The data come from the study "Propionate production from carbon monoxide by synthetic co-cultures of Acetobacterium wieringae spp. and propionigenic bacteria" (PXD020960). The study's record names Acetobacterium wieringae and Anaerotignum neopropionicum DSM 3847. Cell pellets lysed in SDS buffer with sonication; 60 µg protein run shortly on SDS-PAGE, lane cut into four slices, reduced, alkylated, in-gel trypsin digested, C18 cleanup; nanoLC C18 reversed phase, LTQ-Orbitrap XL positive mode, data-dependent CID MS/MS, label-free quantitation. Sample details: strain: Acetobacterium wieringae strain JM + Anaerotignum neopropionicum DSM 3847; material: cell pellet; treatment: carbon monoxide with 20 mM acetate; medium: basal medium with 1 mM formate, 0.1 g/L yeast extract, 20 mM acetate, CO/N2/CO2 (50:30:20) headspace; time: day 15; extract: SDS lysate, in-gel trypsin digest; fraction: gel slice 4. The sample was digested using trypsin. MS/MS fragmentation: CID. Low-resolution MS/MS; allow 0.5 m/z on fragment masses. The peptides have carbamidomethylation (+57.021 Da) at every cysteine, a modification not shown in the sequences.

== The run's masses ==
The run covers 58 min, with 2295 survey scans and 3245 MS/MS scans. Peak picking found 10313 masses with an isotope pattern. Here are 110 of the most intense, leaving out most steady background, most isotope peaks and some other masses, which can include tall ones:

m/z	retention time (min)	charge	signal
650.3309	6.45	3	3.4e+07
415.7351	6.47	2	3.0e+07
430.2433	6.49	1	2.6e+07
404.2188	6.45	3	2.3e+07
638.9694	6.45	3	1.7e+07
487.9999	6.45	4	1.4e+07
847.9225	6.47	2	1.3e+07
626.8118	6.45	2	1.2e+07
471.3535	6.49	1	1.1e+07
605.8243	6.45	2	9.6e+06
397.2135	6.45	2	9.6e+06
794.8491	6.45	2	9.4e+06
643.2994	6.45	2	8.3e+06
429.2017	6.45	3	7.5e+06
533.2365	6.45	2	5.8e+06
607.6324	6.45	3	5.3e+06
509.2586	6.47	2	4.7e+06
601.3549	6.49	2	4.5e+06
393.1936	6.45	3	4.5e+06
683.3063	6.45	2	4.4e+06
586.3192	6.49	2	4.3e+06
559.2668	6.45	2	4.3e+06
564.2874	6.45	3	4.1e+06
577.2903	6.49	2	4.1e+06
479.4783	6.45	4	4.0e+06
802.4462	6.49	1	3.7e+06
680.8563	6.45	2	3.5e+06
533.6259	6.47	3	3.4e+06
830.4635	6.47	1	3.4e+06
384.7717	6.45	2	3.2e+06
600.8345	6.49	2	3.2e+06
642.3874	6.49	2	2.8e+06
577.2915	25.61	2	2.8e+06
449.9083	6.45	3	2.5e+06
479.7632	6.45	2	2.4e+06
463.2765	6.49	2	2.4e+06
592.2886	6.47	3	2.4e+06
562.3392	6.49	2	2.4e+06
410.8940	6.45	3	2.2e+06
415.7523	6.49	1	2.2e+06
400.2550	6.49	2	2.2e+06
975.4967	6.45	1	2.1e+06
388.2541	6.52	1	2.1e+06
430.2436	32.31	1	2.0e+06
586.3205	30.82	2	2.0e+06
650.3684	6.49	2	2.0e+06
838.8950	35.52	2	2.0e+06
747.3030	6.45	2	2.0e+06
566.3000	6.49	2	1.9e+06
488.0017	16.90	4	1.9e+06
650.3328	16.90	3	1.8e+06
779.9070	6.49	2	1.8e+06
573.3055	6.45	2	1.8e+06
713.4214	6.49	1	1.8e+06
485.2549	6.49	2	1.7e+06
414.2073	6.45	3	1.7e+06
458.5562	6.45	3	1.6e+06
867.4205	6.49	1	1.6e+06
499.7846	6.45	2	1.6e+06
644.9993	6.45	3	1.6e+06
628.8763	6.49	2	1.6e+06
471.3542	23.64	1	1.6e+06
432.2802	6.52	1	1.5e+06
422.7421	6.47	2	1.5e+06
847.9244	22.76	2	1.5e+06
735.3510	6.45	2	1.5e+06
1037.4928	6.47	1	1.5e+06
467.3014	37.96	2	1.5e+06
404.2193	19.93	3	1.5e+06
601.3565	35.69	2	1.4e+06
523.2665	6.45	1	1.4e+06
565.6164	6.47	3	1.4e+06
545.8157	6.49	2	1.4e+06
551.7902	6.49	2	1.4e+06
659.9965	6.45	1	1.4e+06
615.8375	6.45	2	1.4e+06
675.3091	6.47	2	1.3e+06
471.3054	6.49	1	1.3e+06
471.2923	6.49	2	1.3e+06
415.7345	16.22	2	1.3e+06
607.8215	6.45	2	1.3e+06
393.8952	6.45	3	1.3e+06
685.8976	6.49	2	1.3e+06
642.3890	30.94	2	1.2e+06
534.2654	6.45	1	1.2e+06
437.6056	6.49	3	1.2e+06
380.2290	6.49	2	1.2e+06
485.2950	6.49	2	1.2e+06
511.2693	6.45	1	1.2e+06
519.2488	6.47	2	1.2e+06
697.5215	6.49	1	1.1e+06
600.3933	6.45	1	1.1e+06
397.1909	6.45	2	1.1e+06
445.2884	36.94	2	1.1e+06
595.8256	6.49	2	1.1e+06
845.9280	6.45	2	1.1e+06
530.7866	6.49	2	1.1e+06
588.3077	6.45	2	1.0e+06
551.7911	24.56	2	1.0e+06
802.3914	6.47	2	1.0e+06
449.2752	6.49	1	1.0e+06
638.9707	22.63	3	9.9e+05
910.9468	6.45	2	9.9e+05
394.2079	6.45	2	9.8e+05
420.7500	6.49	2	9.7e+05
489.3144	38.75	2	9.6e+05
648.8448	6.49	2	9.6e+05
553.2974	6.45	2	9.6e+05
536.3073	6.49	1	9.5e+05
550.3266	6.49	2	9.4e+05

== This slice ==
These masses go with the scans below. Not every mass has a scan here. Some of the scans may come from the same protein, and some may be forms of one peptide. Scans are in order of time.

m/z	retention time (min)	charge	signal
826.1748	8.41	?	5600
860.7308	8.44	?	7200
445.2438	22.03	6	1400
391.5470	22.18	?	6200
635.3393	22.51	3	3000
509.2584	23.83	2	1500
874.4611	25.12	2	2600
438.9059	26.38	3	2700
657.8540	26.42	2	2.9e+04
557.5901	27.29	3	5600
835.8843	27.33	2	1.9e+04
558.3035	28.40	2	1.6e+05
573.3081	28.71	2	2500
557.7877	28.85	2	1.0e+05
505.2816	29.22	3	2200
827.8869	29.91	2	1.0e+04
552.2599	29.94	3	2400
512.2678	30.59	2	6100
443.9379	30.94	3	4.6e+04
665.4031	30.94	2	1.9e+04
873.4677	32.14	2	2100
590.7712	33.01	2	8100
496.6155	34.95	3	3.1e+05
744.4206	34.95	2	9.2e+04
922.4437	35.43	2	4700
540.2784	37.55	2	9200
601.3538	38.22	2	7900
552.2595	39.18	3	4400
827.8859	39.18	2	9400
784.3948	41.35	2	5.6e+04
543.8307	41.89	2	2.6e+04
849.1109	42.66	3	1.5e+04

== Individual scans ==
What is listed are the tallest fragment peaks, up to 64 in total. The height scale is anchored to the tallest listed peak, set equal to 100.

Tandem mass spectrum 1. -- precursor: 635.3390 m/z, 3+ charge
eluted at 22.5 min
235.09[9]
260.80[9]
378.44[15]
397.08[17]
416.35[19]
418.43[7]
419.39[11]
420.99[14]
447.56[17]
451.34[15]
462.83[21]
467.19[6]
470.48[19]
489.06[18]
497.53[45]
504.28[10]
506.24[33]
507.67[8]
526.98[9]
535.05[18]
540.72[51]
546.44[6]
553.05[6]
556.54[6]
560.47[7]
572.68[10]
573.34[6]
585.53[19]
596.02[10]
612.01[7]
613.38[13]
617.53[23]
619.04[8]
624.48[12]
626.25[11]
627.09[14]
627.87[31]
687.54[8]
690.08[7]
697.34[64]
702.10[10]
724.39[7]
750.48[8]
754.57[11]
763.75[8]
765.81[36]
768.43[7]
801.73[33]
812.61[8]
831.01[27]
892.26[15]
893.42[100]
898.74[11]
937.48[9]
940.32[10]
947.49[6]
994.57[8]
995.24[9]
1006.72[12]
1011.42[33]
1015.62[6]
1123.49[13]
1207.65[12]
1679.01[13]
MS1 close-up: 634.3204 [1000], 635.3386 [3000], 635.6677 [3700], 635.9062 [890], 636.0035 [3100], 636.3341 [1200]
Proposed sequence: REPNLSNEAPVPVEQPK
Est. probability: 90%
Protein: Preprotein translocase subunit YajC (CLNEO_12630, A0A136WFF7, Anaerotignum neopropionicum)
Explained peaks: 447.56 (y8 2+) | 506.24 (b9 2+) | 697.34 (y6 or b6) | 831.01 (b15 2+) | 893.42 (y8) | 940.32 (b8) | 947.49 (y9-NH3) | 994.57 (b9-NH3) | 1011.42 (b9) | 1207.65 (y11 or b11)

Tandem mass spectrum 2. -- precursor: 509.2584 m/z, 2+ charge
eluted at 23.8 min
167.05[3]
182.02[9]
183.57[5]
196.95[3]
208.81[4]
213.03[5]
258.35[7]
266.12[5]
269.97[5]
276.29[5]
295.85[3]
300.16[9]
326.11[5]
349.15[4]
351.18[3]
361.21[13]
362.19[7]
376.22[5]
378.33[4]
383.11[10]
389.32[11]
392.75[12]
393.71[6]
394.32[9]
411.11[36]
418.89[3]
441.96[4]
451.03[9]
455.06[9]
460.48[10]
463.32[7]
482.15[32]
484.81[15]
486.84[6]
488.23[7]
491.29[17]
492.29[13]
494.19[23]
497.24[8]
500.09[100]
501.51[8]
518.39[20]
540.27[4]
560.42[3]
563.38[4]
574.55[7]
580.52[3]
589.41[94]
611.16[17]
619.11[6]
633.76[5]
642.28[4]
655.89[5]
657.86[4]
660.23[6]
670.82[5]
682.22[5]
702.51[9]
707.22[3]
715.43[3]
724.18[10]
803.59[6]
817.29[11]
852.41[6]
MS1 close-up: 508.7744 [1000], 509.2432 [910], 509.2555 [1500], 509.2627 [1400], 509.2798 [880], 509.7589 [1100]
Proposed sequence: EADIAELEK
Est. probability: 95%
Protein: Iron-only hydrogenase system regulator (FXB42_09485, A0A5D0WMP7, Acetobacterium wieringae)
Explained peaks: 276.29 (y2) | 389.32 (y3) | 500.09 (p-H2O 2+) | 518.39 (y4) | 589.41 (y5) | 702.51 (y6)

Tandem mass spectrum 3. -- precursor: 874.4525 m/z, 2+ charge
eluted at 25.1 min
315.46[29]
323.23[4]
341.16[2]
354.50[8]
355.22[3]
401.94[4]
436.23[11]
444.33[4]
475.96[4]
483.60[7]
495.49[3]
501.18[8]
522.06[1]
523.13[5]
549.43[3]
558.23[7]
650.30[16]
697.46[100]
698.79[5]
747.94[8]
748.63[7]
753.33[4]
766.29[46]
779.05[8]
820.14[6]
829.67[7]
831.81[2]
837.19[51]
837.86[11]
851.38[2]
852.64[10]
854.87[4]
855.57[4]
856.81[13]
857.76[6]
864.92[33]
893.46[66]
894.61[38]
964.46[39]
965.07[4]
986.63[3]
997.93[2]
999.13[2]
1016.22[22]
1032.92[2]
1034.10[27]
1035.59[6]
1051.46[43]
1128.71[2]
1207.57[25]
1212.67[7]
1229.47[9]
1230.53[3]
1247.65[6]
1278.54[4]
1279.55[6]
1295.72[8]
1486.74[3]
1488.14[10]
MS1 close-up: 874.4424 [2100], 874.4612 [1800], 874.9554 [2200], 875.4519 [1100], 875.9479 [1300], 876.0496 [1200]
Proposed sequence: EPNLSNEAPVPVEQPK
Est. probability: 90%
Protein: Preprotein translocase subunit YajC (CLNEO_12630, A0A136WFF7, Anaerotignum neopropionicum)
Explained peaks: 323.23 (b3-H2O) | 341.16 (b3) | 355.22 (y3-NH3) | 436.23 (b4-H2O) | 501.18 (y4) | 523.13 (b5-H2O) | 697.46 (y6) | 766.29 (b7-H2O) | 893.46 (y8) | 894.61 (y8 M+1) | 964.46 (y9) | 1051.46 (b10) | 1207.57 (y11) | 1229.47 (b12-H2O) | 1247.65 (b12) | 1486.74 (b14-H2O)

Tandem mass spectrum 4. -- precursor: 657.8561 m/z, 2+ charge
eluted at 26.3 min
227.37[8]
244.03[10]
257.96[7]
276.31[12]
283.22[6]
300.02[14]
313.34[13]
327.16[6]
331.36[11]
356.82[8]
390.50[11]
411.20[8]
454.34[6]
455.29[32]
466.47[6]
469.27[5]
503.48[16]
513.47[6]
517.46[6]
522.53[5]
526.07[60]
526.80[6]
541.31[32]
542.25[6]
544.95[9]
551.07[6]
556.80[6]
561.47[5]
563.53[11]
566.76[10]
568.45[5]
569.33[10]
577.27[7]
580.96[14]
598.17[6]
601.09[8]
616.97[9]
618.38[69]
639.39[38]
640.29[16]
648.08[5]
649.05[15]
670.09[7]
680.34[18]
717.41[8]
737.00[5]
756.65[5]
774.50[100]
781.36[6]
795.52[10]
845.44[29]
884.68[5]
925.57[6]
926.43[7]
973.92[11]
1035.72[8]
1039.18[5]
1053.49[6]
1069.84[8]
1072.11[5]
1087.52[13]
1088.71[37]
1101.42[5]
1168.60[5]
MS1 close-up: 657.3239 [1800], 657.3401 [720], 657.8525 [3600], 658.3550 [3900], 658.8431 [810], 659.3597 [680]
Proposed sequence: ILNEAGVDLNTR
Est. probability: 99%
Protein: Small ribosomal subunit protein uS13 (rpsM, A0A136WCT1, Anaerotignum neopropionicum)
Explained peaks: 227.37 (b2) | 276.31 (y2) | 313.34 (a3) | 390.50 (y3) | 503.48 (y4) | 513.47 (a5) | 541.31 (b5) | 542.25 (b5 M+1) | 544.95 (y10 2+) | 618.38 (y5) | 649.05 (p-H2O 2+) | 680.34 (b7-NH3) | 717.41 (y6) | 756.65 (y7-H2O) | 774.50 (y7) | 795.52 (b8-NH3) | 845.44 (y8) | 925.57 (b9) | 1088.71 (y10)

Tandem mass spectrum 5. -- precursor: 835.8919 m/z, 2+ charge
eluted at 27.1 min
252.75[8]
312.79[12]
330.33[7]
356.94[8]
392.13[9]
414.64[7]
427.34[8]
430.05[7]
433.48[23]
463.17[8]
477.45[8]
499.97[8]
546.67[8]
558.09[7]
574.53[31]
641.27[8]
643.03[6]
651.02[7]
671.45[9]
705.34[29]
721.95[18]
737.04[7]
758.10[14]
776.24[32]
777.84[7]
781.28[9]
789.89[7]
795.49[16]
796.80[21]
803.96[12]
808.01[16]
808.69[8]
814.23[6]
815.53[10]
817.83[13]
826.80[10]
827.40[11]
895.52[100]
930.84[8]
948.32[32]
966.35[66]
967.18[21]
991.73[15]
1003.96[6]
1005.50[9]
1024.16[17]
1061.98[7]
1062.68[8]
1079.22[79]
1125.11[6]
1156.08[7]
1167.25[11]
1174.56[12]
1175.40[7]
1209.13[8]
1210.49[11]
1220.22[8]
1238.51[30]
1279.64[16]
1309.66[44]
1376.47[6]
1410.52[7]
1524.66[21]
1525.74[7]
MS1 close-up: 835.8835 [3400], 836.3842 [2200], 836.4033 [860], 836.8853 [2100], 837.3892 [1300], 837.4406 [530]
Proposed sequence: M(+15.99)EDSLLASM(+15.99)DIATNK
Est. probability: 90%
Protein: Heme-binding protein (ACWI_25670, A0A1F2PFQ7, Acetobacterium wieringae)
Explained peaks: 392.13 (b3) | 433.48 (y4) | 705.34 (b6) | 776.24 (b7) | 826.80 (p-H2O 2+) | 895.52 (y8) | 966.35 (y9) | 967.18 (y9 M+1) | 1079.22 (y10) | 1174.56 (y11-H2O) | 1175.40 (y11-H2O M+1) | 1210.49 (a11) | 1238.51 (b11) | 1279.64 (y12) | 1309.66 (b12) | 1410.52 (b13) | 1524.66 (b14) | 1525.74 (b14 M+1)

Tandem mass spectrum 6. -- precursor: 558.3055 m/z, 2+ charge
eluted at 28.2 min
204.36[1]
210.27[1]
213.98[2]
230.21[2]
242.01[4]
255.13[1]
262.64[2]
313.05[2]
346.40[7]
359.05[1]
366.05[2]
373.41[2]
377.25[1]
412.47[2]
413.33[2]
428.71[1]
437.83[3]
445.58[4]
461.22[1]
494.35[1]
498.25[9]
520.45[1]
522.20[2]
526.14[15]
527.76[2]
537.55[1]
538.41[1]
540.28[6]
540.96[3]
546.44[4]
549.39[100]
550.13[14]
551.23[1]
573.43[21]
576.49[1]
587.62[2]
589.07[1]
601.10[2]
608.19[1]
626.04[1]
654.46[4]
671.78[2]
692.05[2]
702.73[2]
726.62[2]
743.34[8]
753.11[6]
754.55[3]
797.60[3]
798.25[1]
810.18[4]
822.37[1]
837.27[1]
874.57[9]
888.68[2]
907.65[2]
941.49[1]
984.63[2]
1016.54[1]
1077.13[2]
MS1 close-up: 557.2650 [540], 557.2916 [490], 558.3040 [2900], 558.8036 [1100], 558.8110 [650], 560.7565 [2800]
Proposed sequence: QIMGIQVGNR
Est. probability: 99%
Protein: Iron-only hydrogenase system regulator (FXB42_09485, A0A5D0WMP7, Acetobacterium wieringae)
Explained peaks: 242.01 (b2) | 346.40 (y3) | 437.83 (y8 2+) | 445.58 (y4) | 526.14 (b5-NH3) | 549.39 (p-H2O 2+) | 573.43 (y5) | 654.46 (b6-NH3) | 743.34 (y7) | 874.57 (y8)

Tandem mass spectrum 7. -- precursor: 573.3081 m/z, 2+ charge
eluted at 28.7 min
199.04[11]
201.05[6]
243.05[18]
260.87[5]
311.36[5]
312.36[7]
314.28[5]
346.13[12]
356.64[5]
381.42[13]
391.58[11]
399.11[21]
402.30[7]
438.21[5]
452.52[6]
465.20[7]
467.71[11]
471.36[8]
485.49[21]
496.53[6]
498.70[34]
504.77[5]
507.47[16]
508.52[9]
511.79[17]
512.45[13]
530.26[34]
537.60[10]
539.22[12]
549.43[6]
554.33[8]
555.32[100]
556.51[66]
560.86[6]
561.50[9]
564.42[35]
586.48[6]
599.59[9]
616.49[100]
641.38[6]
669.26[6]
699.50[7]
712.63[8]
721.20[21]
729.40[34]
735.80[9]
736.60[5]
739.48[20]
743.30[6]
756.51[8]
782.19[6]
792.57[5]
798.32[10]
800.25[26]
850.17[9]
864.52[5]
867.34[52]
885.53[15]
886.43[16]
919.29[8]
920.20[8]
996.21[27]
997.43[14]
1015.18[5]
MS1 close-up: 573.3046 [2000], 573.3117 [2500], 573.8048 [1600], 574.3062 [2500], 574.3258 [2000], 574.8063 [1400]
Proposed sequence: ESEALKVQEL
Est. probability: 99%
Protein: Iron-only hydrogenase system regulator (FXB42_09485, A0A5D0WMP7, Acetobacterium wieringae)
Explained peaks: 199.04 (b2-H2O) | 243.05 (y2-H2O) | 346.13 (b3) | 399.11 (b4-H2O) | 471.36 (y4-NH3) | 530.26 (b5) | 564.42 (p-H2O 2+) | 616.49 (y5) | 641.38 (b6-NH3) | 729.40 (y6) | 739.48 (b7-H2O) | 800.25 (y7) | 867.34 (b8-H2O) | 885.53 (b8)

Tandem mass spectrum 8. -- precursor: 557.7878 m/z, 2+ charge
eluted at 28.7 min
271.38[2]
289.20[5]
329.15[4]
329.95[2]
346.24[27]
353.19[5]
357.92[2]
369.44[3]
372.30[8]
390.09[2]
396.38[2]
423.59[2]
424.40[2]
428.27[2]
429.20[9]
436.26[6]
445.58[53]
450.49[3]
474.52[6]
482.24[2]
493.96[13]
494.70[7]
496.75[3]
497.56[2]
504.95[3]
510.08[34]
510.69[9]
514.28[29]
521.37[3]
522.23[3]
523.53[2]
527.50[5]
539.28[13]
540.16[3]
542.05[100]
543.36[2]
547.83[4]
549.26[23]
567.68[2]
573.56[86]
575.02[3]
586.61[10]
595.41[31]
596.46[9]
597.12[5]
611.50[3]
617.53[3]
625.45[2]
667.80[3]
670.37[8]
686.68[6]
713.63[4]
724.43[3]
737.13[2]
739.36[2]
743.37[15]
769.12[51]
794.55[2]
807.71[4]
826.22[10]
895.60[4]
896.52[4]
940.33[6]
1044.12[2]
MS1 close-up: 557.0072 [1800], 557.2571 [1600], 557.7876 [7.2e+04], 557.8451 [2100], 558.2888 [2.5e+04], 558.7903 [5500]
Compared with scan 6, the neutral mass is about 1.04 Da lighter. Recurring here: that scan's y3, y5 and y7.
Proposed sequence: (-17.03)-QIM(+15.99)GIQVGNR
Est. probability: 99%
Protein: Iron-only hydrogenase system regulator (FXB42_09485, A0A5D0WMP7, Acetobacterium wieringae)
Explained peaks: 289.20 (y2) | 329.15 (y3-NH3) | 346.24 (y3) | 372.30 (b3 or y7 2+) | 428.27 (y4-NH3) | 429.20 (b4) | 445.58 (y8 2+ or y4) | 514.28 (a5) | 542.05 (b5) | 573.56 (y5) | 670.37 (b6) | 743.37 (y7) | 769.12 (b7) | 826.22 (b8) | 940.33 (b9)

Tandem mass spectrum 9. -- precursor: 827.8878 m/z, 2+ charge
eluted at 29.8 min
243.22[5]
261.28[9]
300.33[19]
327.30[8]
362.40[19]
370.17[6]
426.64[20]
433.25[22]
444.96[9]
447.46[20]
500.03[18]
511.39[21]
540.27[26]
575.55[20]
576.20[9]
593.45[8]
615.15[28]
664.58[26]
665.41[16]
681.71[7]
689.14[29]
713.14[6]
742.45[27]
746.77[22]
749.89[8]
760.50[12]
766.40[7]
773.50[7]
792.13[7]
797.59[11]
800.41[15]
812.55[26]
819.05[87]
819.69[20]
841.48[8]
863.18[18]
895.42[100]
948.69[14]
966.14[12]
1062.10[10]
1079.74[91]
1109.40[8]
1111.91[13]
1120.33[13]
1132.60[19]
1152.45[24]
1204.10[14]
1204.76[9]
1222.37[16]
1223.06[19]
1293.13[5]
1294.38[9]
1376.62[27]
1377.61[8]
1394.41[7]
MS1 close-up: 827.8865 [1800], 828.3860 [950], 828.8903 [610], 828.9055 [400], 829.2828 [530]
Compared with scan 5, the neutral mass is about 16.01 Da lighter. Recurring here: that scan's y4 and y8. Moved by the same mass: scan 5's b7 to 760.50, b11 to 1222.37.
Proposed sequence: MEDSLLASM(+15.99)DIATNK
Est. probability: 99%
Protein: Heme-binding protein (ACWI_25670, A0A1F2PFQ7, Acetobacterium wieringae)
Explained peaks: 261.28 (y2 or b2) | 362.40 (y3) | 433.25 (y4) | 444.96 (b4-H2O) | 540.27 (y10 2+) | 576.20 (b5) | 689.14 (b6 or y13-H2O 2+) | 742.45 (b7-H2O) | 760.50 (b7) | 819.05 (p-H2O 2+) | 895.42 (y8) | 1079.74 (y10) | 1109.40 (b10) | 1222.37 (b11) | 1376.62 (b13-H2O or y13-H2O)

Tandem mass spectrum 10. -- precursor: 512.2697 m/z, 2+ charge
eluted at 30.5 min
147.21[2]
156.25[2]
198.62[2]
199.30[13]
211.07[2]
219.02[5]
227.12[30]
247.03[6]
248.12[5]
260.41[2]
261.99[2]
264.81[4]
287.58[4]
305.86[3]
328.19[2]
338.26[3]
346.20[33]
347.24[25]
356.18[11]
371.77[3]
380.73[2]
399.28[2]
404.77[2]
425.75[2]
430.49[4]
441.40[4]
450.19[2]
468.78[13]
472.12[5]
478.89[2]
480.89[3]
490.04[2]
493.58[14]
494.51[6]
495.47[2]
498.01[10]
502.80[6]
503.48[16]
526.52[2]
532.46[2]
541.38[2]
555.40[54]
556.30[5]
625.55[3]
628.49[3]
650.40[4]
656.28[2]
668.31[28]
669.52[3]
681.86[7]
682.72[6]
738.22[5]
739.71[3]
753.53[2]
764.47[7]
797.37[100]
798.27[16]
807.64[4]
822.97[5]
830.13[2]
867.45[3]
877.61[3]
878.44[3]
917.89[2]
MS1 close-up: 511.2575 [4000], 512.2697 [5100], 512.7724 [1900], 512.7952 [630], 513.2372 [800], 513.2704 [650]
Proposed sequence: LIEIGCYR
Est. probability: 98%
Protein: Small ribosomal subunit protein uS13 (rpsM, A0A136WCT1, Anaerotignum neopropionicum)
Explained peaks: 199.30 (a2) | 227.12 (b2) | 328.19 (a3) | 356.18 (b3) | 498.01 (y3) | 503.48 (p-H2O 2+) | 555.40 (y4) | 556.30 (y4 M+1) | 668.31 (y5) | 797.37 (y6) | 798.27 (y6 M+1)

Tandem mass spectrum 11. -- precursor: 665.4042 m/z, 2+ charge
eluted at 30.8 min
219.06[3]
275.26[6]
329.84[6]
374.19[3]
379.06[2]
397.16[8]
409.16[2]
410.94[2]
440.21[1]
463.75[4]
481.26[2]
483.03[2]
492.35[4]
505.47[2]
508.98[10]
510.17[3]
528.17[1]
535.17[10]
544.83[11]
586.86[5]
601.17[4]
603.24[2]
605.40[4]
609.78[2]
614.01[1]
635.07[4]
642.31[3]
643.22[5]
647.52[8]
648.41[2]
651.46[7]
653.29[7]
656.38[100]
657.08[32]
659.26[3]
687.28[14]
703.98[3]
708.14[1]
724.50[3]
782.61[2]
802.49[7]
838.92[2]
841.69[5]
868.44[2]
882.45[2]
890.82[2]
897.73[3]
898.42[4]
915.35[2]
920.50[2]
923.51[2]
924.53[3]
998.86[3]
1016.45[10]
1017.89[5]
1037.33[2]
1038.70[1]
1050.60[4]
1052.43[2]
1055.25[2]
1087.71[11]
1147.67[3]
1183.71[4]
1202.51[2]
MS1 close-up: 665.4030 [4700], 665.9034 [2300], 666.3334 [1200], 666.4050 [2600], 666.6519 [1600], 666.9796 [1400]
Proposed sequence: ELATLDTIVVKK
Est. probability: 99%
Protein: Iron-only hydrogenase system regulator (FXB42_09485, A0A5D0WMP7, Acetobacterium wieringae)
Explained peaks: 275.26 (y2) | 374.19 (y3) | 397.16 (b4-H2O) | 508.98 (y9 2+) | 544.83 (y10 2+) | 643.22 (b6) | 656.38 (p-H2O 2+) | 687.28 (y6) | 802.49 (y7) | 897.73 (y8-H2O) | 1016.45 (y9) | 1087.71 (y10)

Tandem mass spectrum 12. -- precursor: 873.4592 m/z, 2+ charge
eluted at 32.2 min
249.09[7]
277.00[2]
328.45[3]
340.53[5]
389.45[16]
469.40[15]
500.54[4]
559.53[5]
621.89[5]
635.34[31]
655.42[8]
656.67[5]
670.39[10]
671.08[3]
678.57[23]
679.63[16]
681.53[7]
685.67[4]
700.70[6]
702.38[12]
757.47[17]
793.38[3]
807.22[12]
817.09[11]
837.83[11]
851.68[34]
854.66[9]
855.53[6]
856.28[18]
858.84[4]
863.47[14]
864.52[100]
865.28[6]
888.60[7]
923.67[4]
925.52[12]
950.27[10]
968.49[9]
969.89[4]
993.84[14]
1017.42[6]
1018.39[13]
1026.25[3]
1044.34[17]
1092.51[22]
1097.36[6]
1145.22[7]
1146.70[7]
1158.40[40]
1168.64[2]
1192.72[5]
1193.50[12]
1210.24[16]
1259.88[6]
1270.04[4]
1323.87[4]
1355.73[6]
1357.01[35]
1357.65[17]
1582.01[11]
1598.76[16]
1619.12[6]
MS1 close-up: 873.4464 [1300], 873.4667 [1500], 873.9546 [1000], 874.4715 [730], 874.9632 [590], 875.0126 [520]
Proposed sequence: EFLPNKEADIAELEK
Est. probability: 99%
Protein: Iron-only hydrogenase system regulator (FXB42_09485, A0A5D0WMP7, Acetobacterium wieringae)
Explained peaks: 249.09 (a2) | 277.00 (b2) | 389.45 (y3) | 469.40 (b4-H2O) | 702.38 (y6) | 864.52 (p-H2O 2+) | 888.60 (y8) | 1017.42 (y9) | 1044.34 (b9) | 1357.01 (y12) | 1357.65 (b12) | 1598.76 (y14-H2O)

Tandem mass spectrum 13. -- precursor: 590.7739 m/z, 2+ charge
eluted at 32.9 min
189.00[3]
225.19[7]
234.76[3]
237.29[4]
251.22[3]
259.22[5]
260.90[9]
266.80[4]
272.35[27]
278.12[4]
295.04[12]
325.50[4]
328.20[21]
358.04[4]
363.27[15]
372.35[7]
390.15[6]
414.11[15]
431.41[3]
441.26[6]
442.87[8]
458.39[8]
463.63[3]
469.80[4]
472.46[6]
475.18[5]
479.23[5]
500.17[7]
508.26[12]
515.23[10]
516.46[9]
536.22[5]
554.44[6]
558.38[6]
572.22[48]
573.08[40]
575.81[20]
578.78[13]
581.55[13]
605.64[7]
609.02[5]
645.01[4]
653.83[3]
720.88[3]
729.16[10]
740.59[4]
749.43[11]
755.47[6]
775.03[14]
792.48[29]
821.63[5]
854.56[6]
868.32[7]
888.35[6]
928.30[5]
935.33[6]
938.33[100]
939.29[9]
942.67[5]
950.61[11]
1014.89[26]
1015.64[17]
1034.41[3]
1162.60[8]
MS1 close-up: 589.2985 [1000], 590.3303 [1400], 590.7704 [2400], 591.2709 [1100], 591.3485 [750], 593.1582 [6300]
Proposed sequence: no peptide assigned

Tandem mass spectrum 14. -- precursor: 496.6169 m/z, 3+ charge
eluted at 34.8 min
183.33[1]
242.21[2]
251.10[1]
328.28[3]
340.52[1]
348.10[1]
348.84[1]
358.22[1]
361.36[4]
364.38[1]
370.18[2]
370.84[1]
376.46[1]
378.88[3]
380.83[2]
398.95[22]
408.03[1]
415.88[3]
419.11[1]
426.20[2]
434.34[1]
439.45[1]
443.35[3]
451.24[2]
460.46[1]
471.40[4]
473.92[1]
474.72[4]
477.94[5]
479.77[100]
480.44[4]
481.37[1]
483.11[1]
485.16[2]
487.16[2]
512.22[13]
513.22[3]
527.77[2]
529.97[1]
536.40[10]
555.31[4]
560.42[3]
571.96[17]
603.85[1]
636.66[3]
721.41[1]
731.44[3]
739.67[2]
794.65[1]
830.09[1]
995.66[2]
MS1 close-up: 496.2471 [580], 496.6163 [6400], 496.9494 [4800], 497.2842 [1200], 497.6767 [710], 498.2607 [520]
Proposed sequence: ESEALKVQELLTK
Est. probability: 99%
Protein: Iron-only hydrogenase system regulator (FXB42_09485, A0A5D0WMP7, Acetobacterium wieringae)
Explained peaks: 328.28 (b3-H2O) | 361.36 (y3) | 415.88 (y7 2+) | 443.35 (b8 2+) | 479.77 (y8 2+) | 512.22 (b5-H2O) | 513.22 (b5-H2O M+1) | 536.40 (y9 2+) | 555.31 (b10-H2O 2+) | 571.96 (y10 2+) | 636.66 (y11 2+) | 731.44 (y6)

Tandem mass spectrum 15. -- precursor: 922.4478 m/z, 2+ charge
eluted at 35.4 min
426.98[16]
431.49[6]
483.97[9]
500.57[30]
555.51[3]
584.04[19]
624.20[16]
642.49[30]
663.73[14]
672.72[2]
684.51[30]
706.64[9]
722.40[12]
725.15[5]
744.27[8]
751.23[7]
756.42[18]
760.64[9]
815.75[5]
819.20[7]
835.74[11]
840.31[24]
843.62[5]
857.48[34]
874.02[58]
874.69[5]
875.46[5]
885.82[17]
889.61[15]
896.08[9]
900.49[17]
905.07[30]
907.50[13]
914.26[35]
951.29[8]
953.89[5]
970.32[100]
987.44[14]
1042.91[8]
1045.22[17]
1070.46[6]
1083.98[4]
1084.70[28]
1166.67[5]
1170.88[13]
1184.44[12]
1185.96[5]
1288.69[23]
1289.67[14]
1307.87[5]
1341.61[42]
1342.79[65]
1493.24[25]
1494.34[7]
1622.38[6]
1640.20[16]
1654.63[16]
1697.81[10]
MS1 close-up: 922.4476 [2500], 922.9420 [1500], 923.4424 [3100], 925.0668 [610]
Proposed sequence: SSIDVGDSIITNSGM(+15.99)FGK
Est. probability: 99%
Protein: Preprotein translocase subunit YajC (CLNEO_12630, A0A136WFF7, Anaerotignum neopropionicum)
Explained peaks: 555.51 (y5) | 624.20 (y6-H2O) | 642.49 (y6) | 756.42 (y7) | 835.74 (y16 2+) | 840.31 (y8-NH3) | 857.48 (y8) | 914.26 (p-NH3 2+) | 970.32 (y9) | 987.44 (b10) | 1070.46 (b11-H2O) | 1184.44 (b12-H2O) | 1342.79 (y13) | 1697.81 (b17)

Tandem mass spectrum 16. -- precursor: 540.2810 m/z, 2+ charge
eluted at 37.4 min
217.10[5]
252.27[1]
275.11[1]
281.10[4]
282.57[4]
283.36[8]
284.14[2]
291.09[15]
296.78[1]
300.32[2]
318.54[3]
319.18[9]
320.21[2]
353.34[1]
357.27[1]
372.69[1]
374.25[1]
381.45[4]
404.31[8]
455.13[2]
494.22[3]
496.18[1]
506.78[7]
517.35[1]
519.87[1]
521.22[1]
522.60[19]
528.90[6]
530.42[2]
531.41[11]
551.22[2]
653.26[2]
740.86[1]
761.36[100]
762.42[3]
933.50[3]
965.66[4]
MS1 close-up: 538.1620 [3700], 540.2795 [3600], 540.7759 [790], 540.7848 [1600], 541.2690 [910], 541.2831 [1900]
Proposed sequence: GGGFPIFEAGK
Est. probability: 99%
Protein: Heme-binding protein (ACWI_25670, A0A1F2PFQ7, Acetobacterium wieringae)
Explained peaks: 291.09 (a4) | 319.18 (b4) | 381.45 (y7 2+) | 404.31 (y4) | 531.41 (p-H2O 2+) | 551.22 (y5) | 761.36 (y7) | 762.42 (y7 M+1) | 933.50 (b10) | 965.66 (y9)

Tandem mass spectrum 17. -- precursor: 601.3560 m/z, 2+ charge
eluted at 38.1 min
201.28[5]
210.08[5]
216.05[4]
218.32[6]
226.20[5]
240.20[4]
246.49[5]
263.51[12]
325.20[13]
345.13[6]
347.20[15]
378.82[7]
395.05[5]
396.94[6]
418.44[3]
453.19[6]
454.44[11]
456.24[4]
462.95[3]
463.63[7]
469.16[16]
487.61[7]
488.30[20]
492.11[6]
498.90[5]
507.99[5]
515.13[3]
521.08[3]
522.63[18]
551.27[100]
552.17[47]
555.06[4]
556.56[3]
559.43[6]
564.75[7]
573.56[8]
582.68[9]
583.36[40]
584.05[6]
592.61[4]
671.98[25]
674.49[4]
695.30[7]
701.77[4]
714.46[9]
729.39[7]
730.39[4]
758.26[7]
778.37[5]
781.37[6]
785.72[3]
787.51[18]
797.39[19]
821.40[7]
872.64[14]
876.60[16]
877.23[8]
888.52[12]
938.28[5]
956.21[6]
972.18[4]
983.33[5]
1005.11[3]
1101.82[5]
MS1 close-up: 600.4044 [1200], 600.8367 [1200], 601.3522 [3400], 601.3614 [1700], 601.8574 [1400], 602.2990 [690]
Compared with scan 11, the neutral mass is about 128.10 Da lighter. Moved by the same mass: scan 11's y6 to 559.43 (y5 here), y7 to 674.49 (y6 here), y9 to 888.52 (y8 here).
Proposed sequence: ELATLDTIVVK
Est. probability: 70%
Runners-up: VTIAARKDTAR (confidence 5%); something else (confidence 25%)
Protein: Iron-only hydrogenase system regulator (FXB42_09485, A0A5D0WMP7, Acetobacterium wieringae), if the peptide is right
Explained peaks, taking the likeliest candidate: 345.13 (y3) | 559.43 (y5) | 674.49 (y6) | 787.51 (y7) | 888.52 (y8)

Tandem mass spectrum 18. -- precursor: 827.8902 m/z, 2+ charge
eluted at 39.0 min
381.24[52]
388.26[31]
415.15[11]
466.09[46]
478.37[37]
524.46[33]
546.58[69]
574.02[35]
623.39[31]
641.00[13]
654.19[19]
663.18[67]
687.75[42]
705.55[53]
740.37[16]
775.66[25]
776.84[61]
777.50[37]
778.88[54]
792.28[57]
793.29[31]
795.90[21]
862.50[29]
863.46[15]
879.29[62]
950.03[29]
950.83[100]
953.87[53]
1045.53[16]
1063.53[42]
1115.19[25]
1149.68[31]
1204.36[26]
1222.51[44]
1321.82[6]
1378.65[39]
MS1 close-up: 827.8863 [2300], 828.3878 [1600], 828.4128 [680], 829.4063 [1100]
Relative to scan 5, the neutral mass is about 16.00 Da lighter. Shared peaks include scan 5's b6. Shifted by that mass: that scan's b11 to 1222.51, y8 to 879.29, y10 to 1063.53.
Proposed sequence: M(+15.99)EDSLLASMDIATNK
Est. probability: 99%
Protein: Heme-binding protein (ACWI_25670, A0A1F2PFQ7, Acetobacterium wieringae)
Explained peaks: 415.15 (y4-H2O) | 546.58 (y5) | 705.55 (b6) | 792.28 (y7) | 793.29 (y7 M+1) | 862.50 (y8-NH3) | 879.29 (y8) | 1045.53 (y10-H2O) | 1063.53 (y10) | 1204.36 (b11-H2O) | 1222.51 (b11) | 1378.65 (y13)

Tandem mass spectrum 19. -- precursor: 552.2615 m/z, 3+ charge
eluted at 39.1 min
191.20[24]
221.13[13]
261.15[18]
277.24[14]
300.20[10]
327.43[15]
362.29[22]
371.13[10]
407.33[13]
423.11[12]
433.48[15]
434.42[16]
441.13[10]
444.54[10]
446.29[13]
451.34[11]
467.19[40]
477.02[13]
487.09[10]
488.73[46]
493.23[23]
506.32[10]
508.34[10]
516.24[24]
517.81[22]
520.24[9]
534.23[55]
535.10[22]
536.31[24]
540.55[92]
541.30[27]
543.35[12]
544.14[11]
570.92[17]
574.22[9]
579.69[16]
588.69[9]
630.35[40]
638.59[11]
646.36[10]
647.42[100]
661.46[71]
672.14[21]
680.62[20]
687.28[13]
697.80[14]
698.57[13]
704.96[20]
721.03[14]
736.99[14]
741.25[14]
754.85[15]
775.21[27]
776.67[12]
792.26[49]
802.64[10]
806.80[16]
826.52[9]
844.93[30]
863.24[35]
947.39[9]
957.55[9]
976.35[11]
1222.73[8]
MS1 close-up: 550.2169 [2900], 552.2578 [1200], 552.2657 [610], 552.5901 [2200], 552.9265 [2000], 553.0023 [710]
Proposed sequence: M(+15.99)EDSLLASMDIATNK
Est. probability: 99%
Protein: Heme-binding protein (ACWI_25670, A0A1F2PFQ7, Acetobacterium wieringae)
Explained peaks: 261.15 (y2) | 362.29 (y3) | 488.73 (b9-H2O 2+) | 574.22 (b5-H2O) | 588.69 (y11 2+) | 647.42 (b12 2+) | 661.46 (y6) | 687.28 (b6-H2O) | 697.80 (b13 2+) | 754.85 (b14 2+ or y14 2+) | 792.26 (y7) | 863.24 (b8)

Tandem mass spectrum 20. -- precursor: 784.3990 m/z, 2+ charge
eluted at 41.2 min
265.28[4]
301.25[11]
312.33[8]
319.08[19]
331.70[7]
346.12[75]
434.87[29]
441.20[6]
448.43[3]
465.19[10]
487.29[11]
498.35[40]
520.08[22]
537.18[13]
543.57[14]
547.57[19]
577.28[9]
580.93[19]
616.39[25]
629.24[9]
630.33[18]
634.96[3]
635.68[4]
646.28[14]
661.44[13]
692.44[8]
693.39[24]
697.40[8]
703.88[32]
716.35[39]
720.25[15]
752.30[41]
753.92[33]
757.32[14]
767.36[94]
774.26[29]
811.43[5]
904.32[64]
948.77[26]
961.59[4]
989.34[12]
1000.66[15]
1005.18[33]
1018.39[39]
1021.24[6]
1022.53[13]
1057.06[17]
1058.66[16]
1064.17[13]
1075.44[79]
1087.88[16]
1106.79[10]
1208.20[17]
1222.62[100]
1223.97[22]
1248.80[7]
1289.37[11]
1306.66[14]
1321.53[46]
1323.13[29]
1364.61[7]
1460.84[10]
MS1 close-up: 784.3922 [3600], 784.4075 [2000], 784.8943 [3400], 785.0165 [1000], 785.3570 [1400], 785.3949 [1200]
Proposed sequence: M(+15.99)VVFGGGFPIVEDGK
Est. probability: 99%
Protein: a variant or close relative of Heme-binding protein (ACWI_25670, A0A1F2PFQ7, Acetobacterium wieringae)
Explained peaks: 319.08 (y3) | 346.12 (b3) | 465.19 (a4) | 646.28 (b7-H2O) | 661.44 (y13 2+) | 757.32 (y7) | 811.43 (b8) | 904.32 (y8) | 961.59 (y9) | 1018.39 (y10) | 1021.24 (b10) | 1075.44 (y11) | 1222.62 (y12) | 1321.53 (y13) | 1364.61 (b13)

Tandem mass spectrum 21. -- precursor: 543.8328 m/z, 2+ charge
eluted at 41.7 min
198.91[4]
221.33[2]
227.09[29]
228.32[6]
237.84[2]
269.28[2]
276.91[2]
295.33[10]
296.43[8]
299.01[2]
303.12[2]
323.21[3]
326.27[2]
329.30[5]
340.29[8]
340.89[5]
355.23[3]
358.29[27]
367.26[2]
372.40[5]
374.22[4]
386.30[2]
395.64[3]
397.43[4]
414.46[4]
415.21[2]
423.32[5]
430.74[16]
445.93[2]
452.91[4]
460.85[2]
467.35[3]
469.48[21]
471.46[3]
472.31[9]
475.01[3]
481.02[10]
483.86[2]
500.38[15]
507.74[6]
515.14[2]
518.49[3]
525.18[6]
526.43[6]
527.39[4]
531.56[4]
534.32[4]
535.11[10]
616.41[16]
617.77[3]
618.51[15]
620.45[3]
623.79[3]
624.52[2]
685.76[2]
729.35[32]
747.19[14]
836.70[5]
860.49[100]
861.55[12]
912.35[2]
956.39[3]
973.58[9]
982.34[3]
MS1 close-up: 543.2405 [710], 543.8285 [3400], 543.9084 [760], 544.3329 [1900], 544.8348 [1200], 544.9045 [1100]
Proposed sequence: IILEFLPNK
Est. probability: 99%
Protein: Iron-only hydrogenase system regulator (FXB42_09485, A0A5D0WMP7, Acetobacterium wieringae)
Explained peaks: 227.09 (b2) | 358.29 (y3) | 430.74 (y7 2+) | 469.48 (b4) | 471.46 (y4) | 535.11 (p-H2O 2+) | 616.41 (b5) | 618.51 (y5) | 729.35 (b6) | 747.19 (y6) | 860.49 (y7) | 861.55 (y7 M+1) | 973.58 (y8)

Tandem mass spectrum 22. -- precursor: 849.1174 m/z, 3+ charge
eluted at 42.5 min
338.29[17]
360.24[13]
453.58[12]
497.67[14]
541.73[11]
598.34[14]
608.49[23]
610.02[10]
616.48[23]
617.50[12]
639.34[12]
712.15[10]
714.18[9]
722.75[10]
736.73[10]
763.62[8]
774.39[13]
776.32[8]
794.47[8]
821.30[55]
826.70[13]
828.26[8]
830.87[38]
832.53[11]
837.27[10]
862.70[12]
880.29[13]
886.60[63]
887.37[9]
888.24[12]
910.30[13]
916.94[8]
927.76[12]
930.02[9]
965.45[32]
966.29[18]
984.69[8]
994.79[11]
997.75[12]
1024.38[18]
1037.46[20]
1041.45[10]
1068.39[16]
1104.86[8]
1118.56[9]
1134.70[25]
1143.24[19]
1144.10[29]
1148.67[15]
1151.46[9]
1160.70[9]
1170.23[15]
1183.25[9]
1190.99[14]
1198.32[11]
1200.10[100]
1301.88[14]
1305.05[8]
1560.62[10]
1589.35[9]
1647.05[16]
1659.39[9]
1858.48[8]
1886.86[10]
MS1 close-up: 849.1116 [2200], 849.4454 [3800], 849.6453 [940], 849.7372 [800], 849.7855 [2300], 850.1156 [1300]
Proposed sequence: IIGGIGVSGGSVAEDM(+15.99)TVAQAGLDALK
Est. probability: 45%
Runners-up: IIGGIGVSGGSVAEDM(+15.99)TVAQAGLDAIK (confidence 45%)
Protein: Heme-binding protein (ACWI_25670, A0A1F2PFQ7, Acetobacterium wieringae)
Explained peaks, taking the likeliest candidate: 598.34 (y6-H2O) | 616.48 (y6) | 617.50 (y6 M+1) | 821.30 (b18-H2O 2+) | 830.87 (b18 2+) | 886.60 (y9) | 930.02 (b20 2+) | 965.45 (b21 2+) | 997.75 (b12) | 1134.70 (b25-H2O 2+) | 1200.10 (b26 2+)

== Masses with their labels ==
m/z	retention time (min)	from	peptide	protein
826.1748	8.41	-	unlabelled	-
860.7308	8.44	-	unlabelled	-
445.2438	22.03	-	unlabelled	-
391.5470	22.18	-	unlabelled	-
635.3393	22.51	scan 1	REPNLSNEAPVPVEQPK	Preprotein translocase subunit YajC (A0A136WFF7)
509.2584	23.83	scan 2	EADIAELEK	Iron-only hydrogenase system regulator (A0A5D0WMP7)
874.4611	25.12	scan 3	EPNLSNEAPVPVEQPK	Preprotein translocase subunit YajC (A0A136WFF7)
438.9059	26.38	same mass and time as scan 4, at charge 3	ILNEAGVDLNTR	rpsM
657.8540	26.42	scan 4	ILNEAGVDLNTR	rpsM
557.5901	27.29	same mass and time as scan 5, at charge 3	M(+15.99)EDSLLASM(+15.99)DIATNK	Heme-binding protein (A0A1F2PFQ7)
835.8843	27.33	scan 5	M(+15.99)EDSLLASM(+15.99)DIATNK	Heme-binding protein (A0A1F2PFQ7)
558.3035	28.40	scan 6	QIMGIQVGNR	Iron-only hydrogenase system regulator (A0A5D0WMP7)
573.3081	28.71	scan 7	ESEALKVQEL	Iron-only hydrogenase system regulator (A0A5D0WMP7)
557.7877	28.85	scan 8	(-17.03)-QIM(+15.99)GIQVGNR	Iron-only hydrogenase system regulator (A0A5D0WMP7)
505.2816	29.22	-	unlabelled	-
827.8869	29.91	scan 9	MEDSLLASM(+15.99)DIATNK	Heme-binding protein (A0A1F2PFQ7)
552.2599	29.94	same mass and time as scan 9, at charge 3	MEDSLLASM(+15.99)DIATNK	Heme-binding protein (A0A1F2PFQ7)
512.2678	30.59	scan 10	LIEIGCYR	rpsM
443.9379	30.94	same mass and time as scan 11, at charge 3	ELATLDTIVVKK	Iron-only hydrogenase system regulator (A0A5D0WMP7)
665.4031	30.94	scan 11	ELATLDTIVVKK	Iron-only hydrogenase system regulator (A0A5D0WMP7)
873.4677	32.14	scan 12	EFLPNKEADIAELEK	Iron-only hydrogenase system regulator (A0A5D0WMP7)
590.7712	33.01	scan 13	unlabelled	-
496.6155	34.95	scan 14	ESEALKVQELLTK	Iron-only hydrogenase system regulator (A0A5D0WMP7)
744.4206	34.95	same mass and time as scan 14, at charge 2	ESEALKVQELLTK	Iron-only hydrogenase system regulator (A0A5D0WMP7)
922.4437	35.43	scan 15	SSIDVGDSIITNSGM(+15.99)FGK	Preprotein translocase subunit YajC (A0A136WFF7)
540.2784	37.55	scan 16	GGGFPIFEAGK	Heme-binding protein (A0A1F2PFQ7)
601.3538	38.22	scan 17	ELATLDTIVVK (uncertain)	Iron-only hydrogenase system regulator (A0A5D0WMP7), if the peptide is right
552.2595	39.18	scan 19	M(+15.99)EDSLLASMDIATNK	Heme-binding protein (A0A1F2PFQ7)
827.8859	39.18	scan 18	M(+15.99)EDSLLASMDIATNK	Heme-binding protein (A0A1F2PFQ7)
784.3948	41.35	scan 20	M(+15.99)VVFGGGFPIVEDGK	a variant or close relative of Heme-binding protein (A0A1F2PFQ7)
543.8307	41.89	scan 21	IILEFLPNK	Iron-only hydrogenase system regulator (A0A5D0WMP7)
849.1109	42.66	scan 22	IIGGIGVSGGSVAEDM(+15.99)TVAQAGLDALK (I or L uncertain)	Heme-binding protein (A0A1F2PFQ7)

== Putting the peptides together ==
- Scans 1, 3 and 15: 3 peptides of Preprotein translocase subunit YajC (CLNEO_12630, A0A136WFF7, Anaerotignum neopropionicum). These scans cover residues 75-92 and 124-140 of its 151 residues.
- Scans 2, 6, 7, 8, 11, 12, 14 and 21: 7 peptides of Iron-only hydrogenase system regulator (FXB42_09485, A0A5D0WMP7, Acetobacterium wieringae). These scans cover residues 3-25 and 50-79 of its 82 residues. Scan 17 may belong here too.
- Scans 4 and 10: 2 peptides of Small ribosomal subunit protein uS13 (rpsM, A0A136WCT1, Anaerotignum neopropionicum). These scans cover residues 33-44 and 81-88 of its 122 residues.
- Scans 5, 9, 16, 18, 19, 20 and 22: 4 peptides of Heme-binding protein (ACWI_25670, A0A1F2PFQ7, Acetobacterium wieringae) or of its close relatives.